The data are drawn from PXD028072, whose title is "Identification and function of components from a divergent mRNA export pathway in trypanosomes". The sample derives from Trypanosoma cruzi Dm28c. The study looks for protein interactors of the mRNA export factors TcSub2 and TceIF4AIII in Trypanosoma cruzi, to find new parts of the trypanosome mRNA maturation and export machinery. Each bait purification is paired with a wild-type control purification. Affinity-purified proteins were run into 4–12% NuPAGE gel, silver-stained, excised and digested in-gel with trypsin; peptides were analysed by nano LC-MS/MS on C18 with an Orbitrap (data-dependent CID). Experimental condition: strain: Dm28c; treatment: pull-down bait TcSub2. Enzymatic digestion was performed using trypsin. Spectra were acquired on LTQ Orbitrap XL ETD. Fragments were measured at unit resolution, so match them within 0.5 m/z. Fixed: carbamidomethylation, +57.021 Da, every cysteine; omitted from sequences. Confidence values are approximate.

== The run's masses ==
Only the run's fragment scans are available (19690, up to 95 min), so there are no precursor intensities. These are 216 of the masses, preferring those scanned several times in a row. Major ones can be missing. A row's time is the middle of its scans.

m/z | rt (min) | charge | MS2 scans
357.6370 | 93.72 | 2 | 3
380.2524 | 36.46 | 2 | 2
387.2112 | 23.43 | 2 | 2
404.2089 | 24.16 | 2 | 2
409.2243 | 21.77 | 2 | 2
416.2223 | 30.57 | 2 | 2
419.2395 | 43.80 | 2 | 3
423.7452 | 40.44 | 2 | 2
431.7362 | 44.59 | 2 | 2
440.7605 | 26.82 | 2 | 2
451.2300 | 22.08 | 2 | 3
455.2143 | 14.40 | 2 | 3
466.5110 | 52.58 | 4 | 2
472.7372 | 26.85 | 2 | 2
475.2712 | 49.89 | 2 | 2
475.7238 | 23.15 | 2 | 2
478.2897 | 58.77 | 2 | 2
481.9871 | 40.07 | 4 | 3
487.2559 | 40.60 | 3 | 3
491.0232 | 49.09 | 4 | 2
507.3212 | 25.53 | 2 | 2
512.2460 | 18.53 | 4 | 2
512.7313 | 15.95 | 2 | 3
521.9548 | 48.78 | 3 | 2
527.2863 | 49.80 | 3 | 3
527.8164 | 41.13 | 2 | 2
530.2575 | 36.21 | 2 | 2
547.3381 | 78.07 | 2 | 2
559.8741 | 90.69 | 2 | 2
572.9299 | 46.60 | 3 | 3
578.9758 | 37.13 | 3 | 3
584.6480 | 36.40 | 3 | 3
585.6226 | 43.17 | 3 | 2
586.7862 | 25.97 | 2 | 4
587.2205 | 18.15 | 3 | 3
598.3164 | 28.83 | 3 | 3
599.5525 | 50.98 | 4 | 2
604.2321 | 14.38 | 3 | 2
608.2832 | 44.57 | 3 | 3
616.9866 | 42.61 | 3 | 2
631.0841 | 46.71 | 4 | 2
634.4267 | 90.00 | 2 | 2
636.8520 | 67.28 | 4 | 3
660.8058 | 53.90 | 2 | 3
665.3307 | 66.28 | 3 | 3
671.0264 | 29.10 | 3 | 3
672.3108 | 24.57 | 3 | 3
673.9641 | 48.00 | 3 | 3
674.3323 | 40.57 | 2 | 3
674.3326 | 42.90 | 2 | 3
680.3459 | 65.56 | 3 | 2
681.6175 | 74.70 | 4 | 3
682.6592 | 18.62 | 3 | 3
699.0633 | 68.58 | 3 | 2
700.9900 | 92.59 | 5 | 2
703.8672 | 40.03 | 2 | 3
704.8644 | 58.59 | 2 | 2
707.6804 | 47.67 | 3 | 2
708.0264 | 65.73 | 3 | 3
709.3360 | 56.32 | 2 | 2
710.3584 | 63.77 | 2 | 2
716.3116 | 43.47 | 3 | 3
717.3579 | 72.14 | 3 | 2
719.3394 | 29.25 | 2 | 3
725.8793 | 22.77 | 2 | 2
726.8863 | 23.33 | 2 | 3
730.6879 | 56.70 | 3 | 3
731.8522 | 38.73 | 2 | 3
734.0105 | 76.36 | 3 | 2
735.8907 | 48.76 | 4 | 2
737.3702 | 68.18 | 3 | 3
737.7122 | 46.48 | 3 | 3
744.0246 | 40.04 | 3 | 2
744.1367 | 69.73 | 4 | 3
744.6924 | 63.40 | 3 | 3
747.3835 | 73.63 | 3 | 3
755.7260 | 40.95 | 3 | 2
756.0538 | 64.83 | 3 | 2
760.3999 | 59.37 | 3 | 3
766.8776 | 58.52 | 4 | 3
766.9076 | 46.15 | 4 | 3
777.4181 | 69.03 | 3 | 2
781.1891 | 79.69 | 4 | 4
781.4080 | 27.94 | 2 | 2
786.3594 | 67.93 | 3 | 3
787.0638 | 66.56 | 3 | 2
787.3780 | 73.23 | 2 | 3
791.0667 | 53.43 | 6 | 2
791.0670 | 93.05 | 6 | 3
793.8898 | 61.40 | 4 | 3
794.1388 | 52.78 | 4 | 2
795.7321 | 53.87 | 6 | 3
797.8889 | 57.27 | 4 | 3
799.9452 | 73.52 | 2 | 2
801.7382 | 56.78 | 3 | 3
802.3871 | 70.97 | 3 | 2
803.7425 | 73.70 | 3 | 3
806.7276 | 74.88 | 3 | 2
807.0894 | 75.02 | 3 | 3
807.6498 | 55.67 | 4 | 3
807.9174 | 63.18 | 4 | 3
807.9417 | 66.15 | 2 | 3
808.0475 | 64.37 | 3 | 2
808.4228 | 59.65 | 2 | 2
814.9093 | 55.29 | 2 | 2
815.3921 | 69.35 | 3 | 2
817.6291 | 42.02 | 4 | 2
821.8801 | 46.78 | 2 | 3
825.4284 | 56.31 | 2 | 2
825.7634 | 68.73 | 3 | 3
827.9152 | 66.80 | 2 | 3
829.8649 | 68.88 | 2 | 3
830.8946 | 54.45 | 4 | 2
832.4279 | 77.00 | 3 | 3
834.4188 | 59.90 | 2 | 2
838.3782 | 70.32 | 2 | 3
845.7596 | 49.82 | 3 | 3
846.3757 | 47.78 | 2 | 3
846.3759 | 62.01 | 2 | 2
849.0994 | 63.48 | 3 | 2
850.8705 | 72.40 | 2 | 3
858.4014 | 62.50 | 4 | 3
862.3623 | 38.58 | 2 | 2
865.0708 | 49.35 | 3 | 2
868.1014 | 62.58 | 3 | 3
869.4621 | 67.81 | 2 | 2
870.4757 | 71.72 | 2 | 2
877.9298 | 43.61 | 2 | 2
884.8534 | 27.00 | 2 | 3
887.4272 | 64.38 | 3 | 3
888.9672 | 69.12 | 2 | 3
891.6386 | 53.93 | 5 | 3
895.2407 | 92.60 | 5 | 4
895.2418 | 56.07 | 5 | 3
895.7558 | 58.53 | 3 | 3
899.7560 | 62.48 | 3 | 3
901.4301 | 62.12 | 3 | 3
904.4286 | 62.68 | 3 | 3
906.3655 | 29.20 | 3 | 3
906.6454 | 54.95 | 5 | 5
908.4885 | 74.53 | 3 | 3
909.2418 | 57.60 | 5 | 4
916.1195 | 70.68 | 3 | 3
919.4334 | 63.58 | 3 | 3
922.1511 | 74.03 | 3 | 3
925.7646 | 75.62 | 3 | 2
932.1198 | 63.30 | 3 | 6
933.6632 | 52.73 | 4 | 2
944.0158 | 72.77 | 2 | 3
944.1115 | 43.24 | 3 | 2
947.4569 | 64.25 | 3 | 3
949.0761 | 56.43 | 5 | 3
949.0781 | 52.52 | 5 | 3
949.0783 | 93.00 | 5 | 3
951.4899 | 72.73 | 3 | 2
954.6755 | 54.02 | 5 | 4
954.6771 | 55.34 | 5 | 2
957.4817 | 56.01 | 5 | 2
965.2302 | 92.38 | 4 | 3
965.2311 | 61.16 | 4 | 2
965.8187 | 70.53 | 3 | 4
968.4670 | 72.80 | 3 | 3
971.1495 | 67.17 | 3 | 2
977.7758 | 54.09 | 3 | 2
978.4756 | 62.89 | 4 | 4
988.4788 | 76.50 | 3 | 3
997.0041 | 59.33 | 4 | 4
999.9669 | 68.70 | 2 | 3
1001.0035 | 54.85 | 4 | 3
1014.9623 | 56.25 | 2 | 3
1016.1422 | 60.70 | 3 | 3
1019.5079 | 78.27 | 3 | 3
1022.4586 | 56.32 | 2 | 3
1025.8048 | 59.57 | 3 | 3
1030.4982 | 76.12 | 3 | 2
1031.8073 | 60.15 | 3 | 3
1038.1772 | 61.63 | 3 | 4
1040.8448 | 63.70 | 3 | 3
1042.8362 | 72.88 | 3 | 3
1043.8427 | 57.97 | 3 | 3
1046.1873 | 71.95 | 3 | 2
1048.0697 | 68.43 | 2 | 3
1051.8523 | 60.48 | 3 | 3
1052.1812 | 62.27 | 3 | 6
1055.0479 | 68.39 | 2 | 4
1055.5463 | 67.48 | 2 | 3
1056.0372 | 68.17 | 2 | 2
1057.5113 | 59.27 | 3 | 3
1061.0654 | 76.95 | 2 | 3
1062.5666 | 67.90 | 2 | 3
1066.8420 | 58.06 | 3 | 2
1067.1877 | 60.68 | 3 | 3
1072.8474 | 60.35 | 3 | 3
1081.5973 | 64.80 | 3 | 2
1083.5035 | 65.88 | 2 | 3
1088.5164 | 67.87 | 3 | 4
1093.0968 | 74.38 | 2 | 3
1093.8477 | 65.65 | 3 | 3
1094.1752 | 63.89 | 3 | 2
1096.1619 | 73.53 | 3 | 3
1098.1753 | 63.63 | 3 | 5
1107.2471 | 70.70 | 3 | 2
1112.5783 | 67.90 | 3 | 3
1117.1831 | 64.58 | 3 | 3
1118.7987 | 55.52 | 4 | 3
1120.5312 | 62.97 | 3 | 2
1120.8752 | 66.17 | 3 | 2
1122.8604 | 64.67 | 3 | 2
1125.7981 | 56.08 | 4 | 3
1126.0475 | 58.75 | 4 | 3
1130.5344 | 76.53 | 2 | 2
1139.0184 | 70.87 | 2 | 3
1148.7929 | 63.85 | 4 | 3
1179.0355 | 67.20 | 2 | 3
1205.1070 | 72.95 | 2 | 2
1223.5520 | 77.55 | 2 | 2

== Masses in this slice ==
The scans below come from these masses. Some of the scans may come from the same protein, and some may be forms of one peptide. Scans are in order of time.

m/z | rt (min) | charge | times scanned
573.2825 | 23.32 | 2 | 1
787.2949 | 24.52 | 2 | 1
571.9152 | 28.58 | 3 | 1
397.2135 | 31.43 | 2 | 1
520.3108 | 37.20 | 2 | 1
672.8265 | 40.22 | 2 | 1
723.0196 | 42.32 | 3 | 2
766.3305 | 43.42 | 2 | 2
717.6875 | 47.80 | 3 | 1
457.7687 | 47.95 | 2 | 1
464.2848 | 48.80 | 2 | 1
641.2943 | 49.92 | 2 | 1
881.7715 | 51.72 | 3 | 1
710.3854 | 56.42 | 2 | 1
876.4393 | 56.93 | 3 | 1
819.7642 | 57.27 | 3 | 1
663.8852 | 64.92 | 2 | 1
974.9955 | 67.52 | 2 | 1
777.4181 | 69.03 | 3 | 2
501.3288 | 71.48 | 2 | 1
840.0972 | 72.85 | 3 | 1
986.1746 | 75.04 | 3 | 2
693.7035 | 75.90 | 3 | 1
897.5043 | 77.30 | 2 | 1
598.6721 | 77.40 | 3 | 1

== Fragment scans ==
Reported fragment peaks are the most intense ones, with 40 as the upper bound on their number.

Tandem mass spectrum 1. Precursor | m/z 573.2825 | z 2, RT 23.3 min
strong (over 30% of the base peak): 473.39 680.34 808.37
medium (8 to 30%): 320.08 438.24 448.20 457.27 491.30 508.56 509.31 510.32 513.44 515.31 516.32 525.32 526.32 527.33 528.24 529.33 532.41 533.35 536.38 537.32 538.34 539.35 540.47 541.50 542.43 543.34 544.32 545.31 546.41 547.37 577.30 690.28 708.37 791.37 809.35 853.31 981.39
Proposed sequence: EAHQELYQK (prob. 0.95)
Source protein: Transmembrane protein, conserved (C4B63_22g93, A0A2V2VJP7)
Ions assigned:
- y3, 438.24
- y5, 680.34
- y6, 808.37
- y7 2+, 473.39
- b6, 708.37
- y6-NH3, 791.37
- b3-H2O, 320.08
- b4-H2O, 448.20
- b5-H2O, 577.30
- b6-H2O, 690.28
- b7-H2O, 853.31
- b8-H2O, 981.39
- y6 13C, 809.35

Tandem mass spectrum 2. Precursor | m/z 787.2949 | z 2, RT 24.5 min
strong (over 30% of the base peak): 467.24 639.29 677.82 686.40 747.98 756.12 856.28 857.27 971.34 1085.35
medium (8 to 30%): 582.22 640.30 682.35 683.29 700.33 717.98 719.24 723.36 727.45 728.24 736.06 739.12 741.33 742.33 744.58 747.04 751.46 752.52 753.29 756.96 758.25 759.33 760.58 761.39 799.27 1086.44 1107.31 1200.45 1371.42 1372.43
Proposed sequence: TTGNDNDGCGDYER (prob. 0.99)
Source protein: Transmembrane protein, conserved (C4B63_22g93, A0A2V2VJP7)
Ions assigned:
- y3, 467.24
- y4, 582.22
- y5, 639.29
- y6, 799.27
- y7, 856.28
- y8, 971.34
- y9, 1085.35
- y10, 1200.45
- y12, 1371.42
- y12 2+, 686.40
- b11, 1107.31
- b8-NH3, 758.25
- y5 13C, 640.30
- b8-NH3 13C, 759.33
- y7 13C, 857.27
- y9 13C, 1086.44
- y12 13C, 1372.43

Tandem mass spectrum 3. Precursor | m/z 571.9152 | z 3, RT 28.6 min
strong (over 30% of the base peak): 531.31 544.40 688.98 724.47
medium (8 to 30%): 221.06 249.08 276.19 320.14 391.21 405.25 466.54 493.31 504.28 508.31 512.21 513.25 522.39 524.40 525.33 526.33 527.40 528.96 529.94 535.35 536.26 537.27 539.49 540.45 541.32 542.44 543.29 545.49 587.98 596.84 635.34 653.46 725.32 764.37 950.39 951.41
Proposed sequence: EHAAMSHGEEMVETR (prob. 0.99)
Source protein: Transmembrane protein, conserved (C4B63_22g93, A0A2V2VJP7)
Ions assigned:
- y2, 276.19
- y3, 405.25
- y4, 504.28
- y5, 635.34
- y6, 764.37
- y9 2+, 544.40
- y10 2+, 587.98
- y11 2+, 653.46
- y12 2+, 688.98
- y13 2+, 724.47
- y9-H2O 2+, 535.35
- b2-H2O, 249.08
- b3-H2O, 320.14
- b4-H2O, 391.21
- b10-H2O 2+, 531.31
- b11-H2O 2+, 596.84
- a5, 512.21
- y8 or b9, 950.39

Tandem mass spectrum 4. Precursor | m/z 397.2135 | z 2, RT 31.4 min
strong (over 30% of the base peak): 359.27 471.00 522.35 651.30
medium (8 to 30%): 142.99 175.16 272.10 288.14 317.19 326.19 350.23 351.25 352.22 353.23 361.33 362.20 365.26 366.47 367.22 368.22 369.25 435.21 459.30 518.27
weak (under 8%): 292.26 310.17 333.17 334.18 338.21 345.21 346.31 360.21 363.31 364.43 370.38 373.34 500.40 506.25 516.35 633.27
Proposed sequence: AAEYALR (prob. 0.95)
Source protein: Transmembrane protein, conserved (C4B63_22g93, A0A2V2VJP7)
Ions assigned:
- y1, 175.16
- y2, 288.14
- y3, 359.27
- y4, 522.35
- y5, 651.30
- y5 2+, 326.19
- b2, 142.99
- b3, 272.10
- b4, 435.21
- b5, 506.25
- y5-H2O, 633.27
- y3 13C, 360.21

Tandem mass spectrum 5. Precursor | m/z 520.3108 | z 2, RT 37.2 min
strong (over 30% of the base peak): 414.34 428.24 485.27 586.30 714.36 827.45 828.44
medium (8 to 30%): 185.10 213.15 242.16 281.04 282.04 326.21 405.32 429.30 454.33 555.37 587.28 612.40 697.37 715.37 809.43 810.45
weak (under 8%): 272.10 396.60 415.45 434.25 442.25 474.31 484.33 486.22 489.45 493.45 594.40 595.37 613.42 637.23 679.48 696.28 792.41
Proposed sequence: LVLQTGPPSK (prob. 0.99)
Source protein: Transmembrane protein, conserved (C4B63_22g93, A0A2V2VJP7)
Ions assigned:
- y4, 428.24
- y5, 485.27
- y6, 586.30
- y7, 714.36
- y8, 827.45
- y8 2+, 414.34
- b2, 213.15
- b3, 326.21
- b4, 454.33
- b5, 555.37
- b6, 612.40
- y7-H2O, 696.28
- y7-NH3, 697.37
- y8-H2O, 809.43
- y8-H2O 2+, 405.32
- b6-H2O, 594.40
- a2, 185.10
- y4 13C, 429.30
- y5 13C, 486.22
- y6 13C, 587.28
- b6 13C, 613.42
- y7 13C, 715.37
- y8 13C, 828.44

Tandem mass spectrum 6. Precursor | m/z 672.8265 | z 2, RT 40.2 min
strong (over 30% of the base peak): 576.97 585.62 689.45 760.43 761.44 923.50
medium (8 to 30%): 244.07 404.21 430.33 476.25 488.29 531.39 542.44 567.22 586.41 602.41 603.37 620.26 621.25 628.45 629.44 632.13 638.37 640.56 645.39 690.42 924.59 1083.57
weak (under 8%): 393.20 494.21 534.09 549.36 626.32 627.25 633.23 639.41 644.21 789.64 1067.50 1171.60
Proposed sequence: SSSCYASATAVLK (prob. 0.99)
Source protein: Transmembrane protein, conserved (C4B63_22g93, A0A2V2VJP7)
Ions assigned:
- y4, 430.33
- y5, 531.39
- y6, 602.41
- y7, 689.45
- y8, 760.43
- y9, 923.50
- y10, 1083.57
- y10 2+, 542.44
- y11 2+, 585.62
- y11-H2O 2+, 576.97
- b3-H2O, 244.07
- b4-H2O, 404.21
- b5-H2O, 567.22
- b11-H2O, 1067.50
- y6 13C, 603.37
- y7 13C, 690.42
- y8 13C, 761.44
- y9 13C, 924.59

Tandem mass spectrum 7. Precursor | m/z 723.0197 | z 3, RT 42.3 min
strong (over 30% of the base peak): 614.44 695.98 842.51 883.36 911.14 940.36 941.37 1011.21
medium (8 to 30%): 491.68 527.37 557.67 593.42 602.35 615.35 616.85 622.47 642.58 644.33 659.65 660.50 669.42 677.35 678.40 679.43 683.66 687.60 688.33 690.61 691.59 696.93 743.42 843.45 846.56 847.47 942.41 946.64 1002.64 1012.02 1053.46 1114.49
Proposed sequence: RGETEAVVSANIGGM[Oxidation]GFQAEK (prob. 0.99)
Source protein: Transmembrane protein, conserved (C4B63_22g93, A0A2V2VJP7)
Ions assigned:
- y6, 679.43
- y8, 883.36
- y9, 940.36
- y10, 1053.46
- y10 2+, 527.37
- b6, 644.33
- b7, 743.42
- b8, 842.51
- b11, 1114.49
- b11 2+, 557.67
- b12 2+, 614.44
- b18 2+, 911.14
- b19 2+, 946.64
- b20 2+, 1011.21
- b10-H2O 2+, 491.68
- b8 13C, 843.45
- y9 13C, 941.37

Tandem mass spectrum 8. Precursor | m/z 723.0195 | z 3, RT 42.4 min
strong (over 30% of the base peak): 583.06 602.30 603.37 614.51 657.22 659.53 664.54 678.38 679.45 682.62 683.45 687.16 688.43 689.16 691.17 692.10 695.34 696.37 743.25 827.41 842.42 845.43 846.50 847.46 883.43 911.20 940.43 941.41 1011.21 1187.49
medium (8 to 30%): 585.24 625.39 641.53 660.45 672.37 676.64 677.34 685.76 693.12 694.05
The same precursor as scan 7 and at about the same time. Shared peaks include scan 7's b8, b12 2+, b18 2+, b20 2+, y6, y8 and y9.
Proposed sequence: RGETEAVVSANIGGM[Oxidation]GFQAEK (prob. 0.90)
Source protein: Transmembrane protein, conserved (C4B63_22g93, A0A2V2VJP7)
Ions assigned:
- y6, 679.45
- y8, 883.43
- y9, 940.43
- b8, 842.42
- b12 2+, 614.51
- b18 2+, 911.20
- b20 2+, 1011.21
- y9 13C, 941.41

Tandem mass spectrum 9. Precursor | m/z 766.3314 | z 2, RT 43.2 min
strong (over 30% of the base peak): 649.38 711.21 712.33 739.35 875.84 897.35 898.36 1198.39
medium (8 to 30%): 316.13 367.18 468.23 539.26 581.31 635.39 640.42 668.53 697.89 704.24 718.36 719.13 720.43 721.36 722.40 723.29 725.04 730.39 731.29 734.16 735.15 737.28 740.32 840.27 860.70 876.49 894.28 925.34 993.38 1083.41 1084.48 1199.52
Proposed sequence: unidentified

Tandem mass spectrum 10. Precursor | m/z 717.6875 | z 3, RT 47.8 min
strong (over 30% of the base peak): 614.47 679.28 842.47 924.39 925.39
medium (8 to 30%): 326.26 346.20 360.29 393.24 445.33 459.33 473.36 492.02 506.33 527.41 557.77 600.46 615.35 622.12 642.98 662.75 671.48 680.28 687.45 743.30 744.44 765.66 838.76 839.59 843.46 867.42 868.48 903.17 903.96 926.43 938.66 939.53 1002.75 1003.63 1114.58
Against scan 8, the neutral mass is about 16.00 Da lighter. Recurring here: scan 8's b8, b12 2+ and y6. Moved by the same mass, divided by the ion's charge: that scan's b18 2+ to 903.17, y8 to 867.42, y9 to 924.39.
Proposed sequence: RGETEAVVSANIGGMGFQAEK (prob. 0.99)
Source protein: Transmembrane protein, conserved (C4B63_22g93, A0A2V2VJP7)
Ions assigned:
- y6, 679.28
- y8, 867.42
- y9, 924.39
- b7, 743.30
- b8, 842.47
- b11, 1114.58
- b11 2+, 557.77
- b12 2+, 614.47
- b13 2+, 642.98
- b14 2+, 671.48
- b16 2+, 765.66
- b17 2+, 838.76
- b18 2+, 903.17
- b19 2+, 938.66
- y6 13C, 680.28
- b7 13C, 744.44
- b8 13C, 843.46
- y8 13C, 868.48
- y9 13C, 925.39

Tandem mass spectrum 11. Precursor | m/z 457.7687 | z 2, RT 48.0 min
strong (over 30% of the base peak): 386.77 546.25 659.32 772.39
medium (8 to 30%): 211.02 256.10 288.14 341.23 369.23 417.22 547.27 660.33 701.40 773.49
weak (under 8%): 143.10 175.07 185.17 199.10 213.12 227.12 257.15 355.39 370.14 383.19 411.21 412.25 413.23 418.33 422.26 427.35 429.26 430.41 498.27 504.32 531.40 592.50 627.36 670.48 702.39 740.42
Proposed sequence: AALLEELR (prob. 0.99)
Source protein: Transmembrane protein, conserved (C4B63_22g93, A0A2V2VJP7)
Ions assigned:
- y1, 175.07
- y2, 288.14
- y3, 417.22
- y4, 546.25
- y5, 659.32
- y6, 772.39
- y6 2+, 386.77
- y7 2+, 422.26
- b2, 143.10
- b3, 256.10
- b4, 369.23
- b5, 498.27
- b6, 627.36
- b7, 740.42
- a4, 341.23
- b4 13C, 370.14
- y3 13C, 418.33
- y4 13C, 547.27
- y5 13C, 660.33
- y6 13C, 773.49

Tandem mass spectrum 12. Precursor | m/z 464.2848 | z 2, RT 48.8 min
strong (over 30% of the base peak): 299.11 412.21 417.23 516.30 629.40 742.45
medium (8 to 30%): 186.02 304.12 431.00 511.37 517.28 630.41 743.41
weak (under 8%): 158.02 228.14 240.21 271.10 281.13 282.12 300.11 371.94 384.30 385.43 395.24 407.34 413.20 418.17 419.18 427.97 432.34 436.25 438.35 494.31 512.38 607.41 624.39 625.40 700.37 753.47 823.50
Proposed sequence: NALLVLER (prob. 0.99)
Source protein: Transmembrane protein, conserved (C4B63_22g93, A0A2V2VJP7)
Ions assigned:
- y2, 304.12
- y3, 417.23
- y4, 516.30
- y5, 629.40
- y6, 742.45
- y7 2+, 407.34
- b2, 186.02
- b3, 299.11
- b4, 412.21
- b5, 511.37
- b6, 624.39
- b7, 753.47
- b3-H2O, 281.13
- b3-NH3, 282.12
- b4-NH3, 395.24
- b5-NH3, 494.31
- b6-NH3, 607.41
- a3, 271.10
- a4, 384.30
- b4 13C, 413.20
- y3 13C, 418.17
- b5 13C, 512.38
- y4 13C, 517.28
- b6 13C, 625.40
- y5 13C, 630.41
- y6 13C, 743.41

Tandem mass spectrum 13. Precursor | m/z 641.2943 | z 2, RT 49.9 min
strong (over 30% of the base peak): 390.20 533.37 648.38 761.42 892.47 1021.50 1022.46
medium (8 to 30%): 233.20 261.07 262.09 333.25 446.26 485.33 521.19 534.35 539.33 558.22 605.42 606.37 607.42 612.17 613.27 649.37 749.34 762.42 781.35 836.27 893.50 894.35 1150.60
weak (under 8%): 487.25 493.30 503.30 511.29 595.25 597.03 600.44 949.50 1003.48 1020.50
Proposed sequence: MEEMLDSLASR (prob. 0.99)
Source protein: Transmembrane protein, conserved (C4B63_22g93, A0A2V2VJP7)
Ions assigned:
- y3, 333.25
- y4, 446.26
- y5, 533.37
- y6, 648.38
- y7, 761.42
- y8, 892.47
- y9, 1021.50
- y9 2+, 511.29
- y10, 1150.60
- b2, 261.07
- b3, 390.20
- b4, 521.19
- b6, 749.34
- b7, 836.27
- b8, 949.50
- b9, 1020.50
- y9-H2O, 1003.48
- b4-H2O, 503.30
- a2, 233.20
- a4, 493.30
- y5 13C, 534.35
- y6 13C, 649.37
- y7 13C, 762.42
- y8 13C, 893.50
- y9 13C, 1022.46

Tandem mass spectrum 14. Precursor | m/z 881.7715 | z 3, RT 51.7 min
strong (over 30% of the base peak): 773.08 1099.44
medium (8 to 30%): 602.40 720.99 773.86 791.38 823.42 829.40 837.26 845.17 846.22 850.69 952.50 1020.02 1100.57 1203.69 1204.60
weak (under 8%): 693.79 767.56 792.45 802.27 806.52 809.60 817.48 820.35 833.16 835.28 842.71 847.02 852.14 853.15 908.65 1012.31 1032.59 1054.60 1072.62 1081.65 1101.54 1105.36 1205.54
Proposed sequence: AALHETTVEM[Oxidation]PPFPSVNDAIATSTK (prob. 0.90)
Source protein: Transmembrane protein, conserved (C4B63_22g93, A0A2V2VJP7)
Ions assigned:
- y8, 806.52
- y12, 1203.69
- y15 2+, 773.08
- b8, 823.42
- b9, 952.50
- b10, 1099.44
- b13 2+, 720.99
- y12 2+ or y6-H2O, 602.40
- b10 13C, 1100.57
- y12 13C, 1204.60

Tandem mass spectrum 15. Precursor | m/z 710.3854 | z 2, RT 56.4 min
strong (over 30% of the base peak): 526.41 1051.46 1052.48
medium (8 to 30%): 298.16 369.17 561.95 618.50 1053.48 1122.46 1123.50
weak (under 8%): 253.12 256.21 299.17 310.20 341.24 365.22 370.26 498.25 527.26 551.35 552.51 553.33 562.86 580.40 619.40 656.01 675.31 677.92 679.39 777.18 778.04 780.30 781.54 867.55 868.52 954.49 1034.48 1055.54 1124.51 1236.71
Proposed sequence: ALLAPSSTQWFAK (prob. 0.99)
Source protein: Transmembrane protein, conserved (C4B63_22g93, A0A2V2VJP7)
Ions assigned:
- y3, 365.22
- y4, 551.35
- y5, 679.39
- y6, 780.30
- y7, 867.55
- y8, 954.49
- y9, 1051.46
- y9 2+, 526.41
- y10, 1122.46
- y10 2+, 561.95
- y11 2+, 618.50
- b3, 298.16
- b4, 369.17
- b10, 1055.54
- y9-NH3, 1034.48
- a4, 341.24
- b4 13C, 370.26
- y7 13C, 868.52
- y9 13C, 1052.48

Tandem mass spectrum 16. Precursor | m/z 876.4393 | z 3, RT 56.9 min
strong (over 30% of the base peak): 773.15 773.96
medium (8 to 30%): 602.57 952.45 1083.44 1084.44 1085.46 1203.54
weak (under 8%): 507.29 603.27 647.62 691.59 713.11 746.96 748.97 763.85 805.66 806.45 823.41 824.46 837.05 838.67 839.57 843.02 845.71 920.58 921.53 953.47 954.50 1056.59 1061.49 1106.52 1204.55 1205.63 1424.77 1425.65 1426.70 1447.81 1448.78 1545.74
Compared with scan 14, the neutral mass is about 16.00 Da lighter. Shared peaks include scan 14's b8, y12 and y15 2+. Shifted by that mass, divided by the ion's charge: scan 14's b10 to 1083.44, b13 2+ to 713.11.
Proposed sequence: AALHETTVEMPPFPSVNDAIATSTK (prob. 0.90)
Source protein: Transmembrane protein, conserved (C4B63_22g93, A0A2V2VJP7)
Ions assigned:
- y5, 507.29
- y9, 920.58
- y11, 1106.52
- y12, 1203.54
- y12 2+, 602.57
- y14, 1447.81
- y15 2+, 773.15
- y16 2+, 838.67
- b8, 823.41
- b10, 1083.44
- b13, 1424.77
- b13 2+, 713.11
- y6-NH3, 603.27
- y15-H2O 2+, 763.85
- b9 or y18 2+, 952.45
- y9 13C, 921.53
- b10 13C, 1084.44
- y12 13C, 1204.55

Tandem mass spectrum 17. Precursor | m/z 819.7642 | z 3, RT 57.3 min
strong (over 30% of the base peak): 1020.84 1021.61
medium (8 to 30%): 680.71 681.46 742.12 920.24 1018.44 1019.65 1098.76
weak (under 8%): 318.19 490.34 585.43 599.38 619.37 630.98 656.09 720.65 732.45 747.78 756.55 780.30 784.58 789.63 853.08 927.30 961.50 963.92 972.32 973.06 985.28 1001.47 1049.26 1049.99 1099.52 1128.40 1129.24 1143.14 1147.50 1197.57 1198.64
Proposed sequence: unidentified

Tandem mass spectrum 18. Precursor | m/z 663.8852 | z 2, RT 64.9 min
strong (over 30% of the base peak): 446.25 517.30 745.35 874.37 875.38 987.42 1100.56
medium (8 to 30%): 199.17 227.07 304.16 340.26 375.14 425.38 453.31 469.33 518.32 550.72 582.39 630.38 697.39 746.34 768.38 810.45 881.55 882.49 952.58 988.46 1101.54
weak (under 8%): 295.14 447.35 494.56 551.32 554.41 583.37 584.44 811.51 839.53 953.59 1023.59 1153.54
Proposed sequence: LLLLEDIAAAER (prob. 0.99)
Source protein: Transmembrane protein, conserved (C4B63_22g93, A0A2V2VJP7)
Ions assigned:
- y2, 304.16
- y3, 375.14
- y4, 446.25
- y5, 517.30
- y6, 630.38
- y7, 745.35
- y8, 874.37
- y9, 987.42
- y9 2+, 494.56
- y10, 1100.56
- y10 2+, 550.72
- b2, 227.07
- b3, 340.26
- b4, 453.31
- b5, 582.39
- b6, 697.39
- b7, 810.45
- b8, 881.55
- b9, 952.58
- b10, 1023.59
- a2, 199.17
- a4, 425.38
- a5, 554.41
- y4 13C, 447.35
- y5 13C, 518.32
- b5 13C, 583.37
- y7 13C, 746.34
- b7 13C, 811.51
- y8 13C, 875.38
- b8 13C, 882.49
- b9 13C, 953.59
- y9 13C, 988.46
- y10 13C, 1101.54

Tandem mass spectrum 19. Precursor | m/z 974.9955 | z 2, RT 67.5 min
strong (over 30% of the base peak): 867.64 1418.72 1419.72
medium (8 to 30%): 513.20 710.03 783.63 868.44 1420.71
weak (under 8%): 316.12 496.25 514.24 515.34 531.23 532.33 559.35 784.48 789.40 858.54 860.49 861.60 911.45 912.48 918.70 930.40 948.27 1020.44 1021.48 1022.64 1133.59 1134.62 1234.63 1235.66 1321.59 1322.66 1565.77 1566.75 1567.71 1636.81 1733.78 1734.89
Proposed sequence: NTPAFPSTLCATEWLIK (prob. 0.99)
Source protein: Transmembrane protein, conserved (C4B63_22g93, A0A2V2VJP7)
Ions assigned:
- y4, 559.35
- y6, 789.40
- y7, 860.49
- y8, 1020.44
- y9, 1133.59
- y10, 1234.63
- y11, 1321.59
- y12, 1418.72
- y12 2+, 710.03
- y13, 1565.77
- y13 2+, 783.63
- y15 2+, 867.64
- b5, 531.23
- y15-H2O 2+, 858.54
- b5-H2O, 513.20
- b9-H2O, 911.45
- b5 13C, 532.33
- y7 13C, 861.60
- y8 13C, 1021.48
- y9 13C, 1134.62
- y10 13C, 1235.66
- y11 13C, 1322.66
- y12 13C, 1419.72
- y13 13C, 1566.75

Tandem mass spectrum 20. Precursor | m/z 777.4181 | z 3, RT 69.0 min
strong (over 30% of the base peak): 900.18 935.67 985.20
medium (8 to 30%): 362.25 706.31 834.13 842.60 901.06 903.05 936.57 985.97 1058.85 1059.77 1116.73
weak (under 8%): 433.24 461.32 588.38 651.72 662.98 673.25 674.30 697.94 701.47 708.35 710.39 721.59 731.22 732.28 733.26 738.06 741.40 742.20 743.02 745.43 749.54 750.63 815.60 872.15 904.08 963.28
Proposed sequence: VDFVADQPRPLEDFIAVTGLK (prob. 0.99)
Source protein: Rab-GAP TBC domain-containing protein (TCDM_08164, V5B8C0)
Ions assigned:
- y6, 588.38
- y7, 701.47
- y15 2+, 842.60
- y16 2+, 900.18
- y17 2+, 935.67
- y18 2+, 985.20
- y19 2+, 1058.85
- y19 3+, 706.31
- b3, 362.25
- b4, 461.32
- b14 2+, 815.60
- b15 2+, 872.15

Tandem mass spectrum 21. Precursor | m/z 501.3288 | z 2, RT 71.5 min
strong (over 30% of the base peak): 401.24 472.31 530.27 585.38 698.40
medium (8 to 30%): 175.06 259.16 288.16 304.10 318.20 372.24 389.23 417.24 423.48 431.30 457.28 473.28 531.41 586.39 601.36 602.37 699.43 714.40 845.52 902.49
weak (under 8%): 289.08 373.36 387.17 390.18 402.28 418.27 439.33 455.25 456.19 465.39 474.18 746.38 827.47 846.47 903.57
Proposed sequence: VGFLLALLR (prob. 0.99)
Source protein: Transmembrane protein, conserved (C4B63_22g93, A0A2V2VJP7)
Ions assigned:
- y1, 175.06
- y2, 288.16
- y3, 401.24
- y4, 472.31
- y5, 585.38
- y6, 698.40
- y7, 845.52
- y7 2+, 423.48
- y8, 902.49
- b3, 304.10
- b4, 417.24
- b5, 530.27
- b6, 601.36
- b7, 714.40
- b8, 827.47
- y4-NH3, 455.25
- a4, 389.23
- y3 13C, 402.28
- b4 13C, 418.27
- y4 13C, 473.28
- b5 13C, 531.41
- y5 13C, 586.39
- b6 13C, 602.37
- y6 13C, 699.43
- y8 13C, 903.57

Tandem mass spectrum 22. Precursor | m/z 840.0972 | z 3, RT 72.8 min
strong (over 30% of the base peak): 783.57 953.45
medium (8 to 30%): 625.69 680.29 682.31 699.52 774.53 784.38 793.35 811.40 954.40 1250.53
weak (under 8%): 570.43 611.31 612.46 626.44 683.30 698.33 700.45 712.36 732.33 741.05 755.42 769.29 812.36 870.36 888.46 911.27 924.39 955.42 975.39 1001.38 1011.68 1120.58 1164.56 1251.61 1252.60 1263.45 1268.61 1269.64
Proposed sequence: GAIQEAQAALPAFPTQLEAYLCR (prob. 0.90)
Source protein: Transmembrane protein, conserved (C4B63_22g93, A0A2V2VJP7)
Ions assigned:
- y4, 611.31
- y5, 682.31
- y6, 811.40
- y7, 924.39
- y10, 1250.53
- y11 2+, 699.52
- y13 2+, 783.57
- b7, 698.33
- b8, 769.29
- b10, 953.45
- b13, 1268.61
- y6-H2O, 793.35
- y13-H2O 2+, 774.53
- b7-H2O, 680.29
- y10 2+ or b13-H2O 2+, 625.69
- b13 13C, 1269.64

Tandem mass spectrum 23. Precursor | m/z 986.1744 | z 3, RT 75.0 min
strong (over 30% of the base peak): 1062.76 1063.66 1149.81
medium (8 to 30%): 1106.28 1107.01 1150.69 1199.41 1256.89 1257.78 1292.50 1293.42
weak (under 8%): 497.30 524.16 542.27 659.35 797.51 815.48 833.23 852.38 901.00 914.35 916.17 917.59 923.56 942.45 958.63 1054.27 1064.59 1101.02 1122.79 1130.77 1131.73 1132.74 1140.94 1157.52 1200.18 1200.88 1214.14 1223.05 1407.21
Proposed sequence: TSGGAADVSSPPVNFTTEALMALLEPKPR (prob. 0.90)
Source protein: Transmembrane protein, conserved (C4B63_22g93, A0A2V2VJP7)
Ions assigned:
- y4, 497.30
- y7, 852.38
- y8, 923.56
- y16 2+, 916.17
- y19 2+, 1062.76
- y20 2+, 1106.28
- y21 2+, 1149.81
- y22 2+, 1199.41
- y23 2+, 1256.89
- y24 2+, 1292.50
- b8, 659.35
- b10, 833.23
- b7-H2O, 542.27
- b10-H2O, 815.48

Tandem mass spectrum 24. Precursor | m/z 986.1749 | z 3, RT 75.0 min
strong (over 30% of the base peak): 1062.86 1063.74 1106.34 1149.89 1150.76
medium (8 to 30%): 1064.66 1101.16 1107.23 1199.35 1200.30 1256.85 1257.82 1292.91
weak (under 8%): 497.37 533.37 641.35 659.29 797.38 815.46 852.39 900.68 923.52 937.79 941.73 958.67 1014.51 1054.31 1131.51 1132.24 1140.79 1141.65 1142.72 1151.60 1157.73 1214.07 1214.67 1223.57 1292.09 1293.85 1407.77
Same precursor as scan 23 and at about the same time. The peaks in common include scan 23's y7, y8, y19 2+, y20 2+, y21 2+, y22 2+, y23 2+ and y24 2+.
Proposed sequence: TSGGAADVSSPPVNFTTEALMALLEPKPR (prob. 0.90)
Source protein: Transmembrane protein, conserved (C4B63_22g93, A0A2V2VJP7)
Ions assigned:
- y4, 497.37
- y7, 852.39
- y8, 923.52
- y19 2+, 1062.86
- y20 2+, 1106.34
- y21 2+, 1149.89
- y22 2+, 1199.35
- y23 2+, 1256.85
- y24 2+, 1292.09
- b8, 659.29
- y21-H2O 2+, 1140.79
- b8-H2O, 641.35
- b10-H2O, 815.46
- b14-NH3, 1223.57

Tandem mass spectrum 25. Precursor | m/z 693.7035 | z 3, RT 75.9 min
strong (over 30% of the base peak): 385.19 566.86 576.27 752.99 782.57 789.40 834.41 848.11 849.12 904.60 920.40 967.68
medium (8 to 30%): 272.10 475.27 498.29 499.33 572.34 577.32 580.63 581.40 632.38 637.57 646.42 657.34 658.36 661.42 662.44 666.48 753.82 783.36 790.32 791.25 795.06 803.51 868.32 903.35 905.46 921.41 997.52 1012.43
Proposed sequence: CSGVLAEPVVFATSYLLPR (prob. 0.90)
Source protein: Transmembrane protein, conserved (C4B63_22g93, A0A2V2VJP7)
Ions assigned:
- y2, 272.10
- y3, 385.19
- y4, 498.29
- y5, 661.42
- y8, 920.40
- b10, 1012.43
- b11 2+, 580.63
- b13 2+, 666.48
- b16 2+, 848.11
- b17 2+, 904.60
- y8-NH3, 903.35
- b13-H2O 2+, 657.34
- y5 13C, 662.44
- y8 13C, 921.41

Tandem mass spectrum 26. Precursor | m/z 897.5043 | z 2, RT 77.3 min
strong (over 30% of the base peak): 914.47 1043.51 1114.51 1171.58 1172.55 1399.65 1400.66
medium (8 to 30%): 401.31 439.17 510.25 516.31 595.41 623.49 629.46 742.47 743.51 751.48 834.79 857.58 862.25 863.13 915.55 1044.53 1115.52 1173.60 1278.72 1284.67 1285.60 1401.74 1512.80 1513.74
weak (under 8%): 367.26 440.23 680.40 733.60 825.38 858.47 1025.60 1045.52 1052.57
Proposed sequence: APLIDLGAEGDLIDILR (prob. 0.99)
Source protein: Rab-GAP TBC domain-containing protein (TCDM_08164, V5B8C0)
Ions assigned:
- y3, 401.31
- y4, 516.31
- y5, 629.46
- y6, 742.47
- y7, 857.58
- y8, 914.47
- y9, 1043.51
- y10, 1114.51
- y11, 1171.58
- y12, 1284.67
- y13, 1399.65
- y14, 1512.80
- y16 2+, 862.25
- b5, 510.25
- b6, 623.49
- b7, 680.40
- b8, 751.48
- b11, 1052.57
- b13, 1278.72
- y9-H2O, 1025.60
- a4, 367.26
- a6, 595.41
- y6 13C, 743.51
- y7 13C, 858.47
- y8 13C, 915.55
- y9 13C, 1044.53
- y10 13C, 1115.52
- y11 13C, 1172.55
- y12 13C, 1285.60
- y13 13C, 1400.66
- y14 13C, 1513.74

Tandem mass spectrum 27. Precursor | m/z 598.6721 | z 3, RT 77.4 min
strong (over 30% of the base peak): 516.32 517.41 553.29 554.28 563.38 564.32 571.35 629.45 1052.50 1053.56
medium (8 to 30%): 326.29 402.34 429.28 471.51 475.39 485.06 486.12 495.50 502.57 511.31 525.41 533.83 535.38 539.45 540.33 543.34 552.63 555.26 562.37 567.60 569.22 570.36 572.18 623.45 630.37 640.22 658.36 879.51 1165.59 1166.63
Same neutral mass as scan 26, in a different charge state and at about the same time. Shared peaks include scan 26's b6, b11, y4 and y5.
Proposed sequence: APLIDLGAEGDLIDILR (prob. 0.90)
Source protein: Rab-GAP TBC domain-containing protein (TCDM_08164, V5B8C0)
Ions assigned:
- y4, 516.32
- y5, 629.45
- y7 2+, 429.28
- b6, 623.45
- b11, 1052.50
- b12, 1165.59
- b13 2+, 640.22
- y5 13C, 630.37
- b11 13C, 1053.56
- b12 13C, 1166.63

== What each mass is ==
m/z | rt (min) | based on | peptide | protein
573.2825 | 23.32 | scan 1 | EAHQELYQK | Transmembrane protein, conserved (A0A2V2VJP7)
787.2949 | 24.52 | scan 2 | TTGNDNDGCGDYER | Transmembrane protein, conserved (A0A2V2VJP7)
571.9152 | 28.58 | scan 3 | EHAAMSHGEEMVETR | Transmembrane protein, conserved (A0A2V2VJP7)
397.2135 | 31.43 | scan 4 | AAEYALR | Transmembrane protein, conserved (A0A2V2VJP7)
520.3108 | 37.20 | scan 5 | LVLQTGPPSK | Transmembrane protein, conserved (A0A2V2VJP7)
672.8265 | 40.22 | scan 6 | SSSCYASATAVLK | Transmembrane protein, conserved (A0A2V2VJP7)
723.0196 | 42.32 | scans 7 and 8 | RGETEAVVSANIGGM[Oxidation]GFQAEK | Transmembrane protein, conserved (A0A2V2VJP7)
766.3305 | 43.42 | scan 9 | unlabelled | -
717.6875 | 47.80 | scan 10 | RGETEAVVSANIGGMGFQAEK | Transmembrane protein, conserved (A0A2V2VJP7)
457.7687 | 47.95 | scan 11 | AALLEELR | Transmembrane protein, conserved (A0A2V2VJP7)
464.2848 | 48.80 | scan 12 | NALLVLER | Transmembrane protein, conserved (A0A2V2VJP7)
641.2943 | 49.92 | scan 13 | MEEMLDSLASR | Transmembrane protein, conserved (A0A2V2VJP7)
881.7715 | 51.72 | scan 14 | AALHETTVEM[Oxidation]PPFPSVNDAIATSTK | Transmembrane protein, conserved (A0A2V2VJP7)
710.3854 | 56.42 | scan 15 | ALLAPSSTQWFAK | Transmembrane protein, conserved (A0A2V2VJP7)
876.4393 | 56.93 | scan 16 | AALHETTVEMPPFPSVNDAIATSTK | Transmembrane protein, conserved (A0A2V2VJP7)
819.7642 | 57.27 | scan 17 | unlabelled | -
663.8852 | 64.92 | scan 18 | LLLLEDIAAAER | Transmembrane protein, conserved (A0A2V2VJP7)
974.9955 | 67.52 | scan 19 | NTPAFPSTLCATEWLIK | Transmembrane protein, conserved (A0A2V2VJP7)
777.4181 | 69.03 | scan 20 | VDFVADQPRPLEDFIAVTGLK | Rab-GAP TBC domain-containing protein (V5B8C0)
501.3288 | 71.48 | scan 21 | VGFLLALLR | Transmembrane protein, conserved (A0A2V2VJP7)
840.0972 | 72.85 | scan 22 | GAIQEAQAALPAFPTQLEAYLCR | Transmembrane protein, conserved (A0A2V2VJP7)
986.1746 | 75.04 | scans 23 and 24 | TSGGAADVSSPPVNFTTEALMALLEPKPR | Transmembrane protein, conserved (A0A2V2VJP7)
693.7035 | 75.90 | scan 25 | CSGVLAEPVVFATSYLLPR | Transmembrane protein, conserved (A0A2V2VJP7)
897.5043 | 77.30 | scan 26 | APLIDLGAEGDLIDILR | Rab-GAP TBC domain-containing protein (V5B8C0)
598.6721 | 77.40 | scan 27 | APLIDLGAEGDLIDILR | Rab-GAP TBC domain-containing protein (V5B8C0)

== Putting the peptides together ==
- Scans 1, 2, 3, 4, 5, 6, 7, 8, 10, 11, 12, 13, 14, 15, 16, 18, 19, 21, 22, 23, 24 and 25: 18 peptides of Transmembrane protein, conserved (C4B63_22g93, A0A2V2VJP7). These scans cover residues 950-956, 995-1007, 1310-1318, 1324-1350, 1374-1387, 1414-1476, 1509-1531, 1549-1556, 1560-1576, 1585-1597, 1606-1626, 1649-1681 and 1781-1795 of its 1832 residues.
- Scans 20, 26 and 27: 2 peptides of Rab-GAP TBC domain-containing protein (TCDM_08164, V5B8C0). These scans cover residues 44-64 and 495-511 of its 569 residues.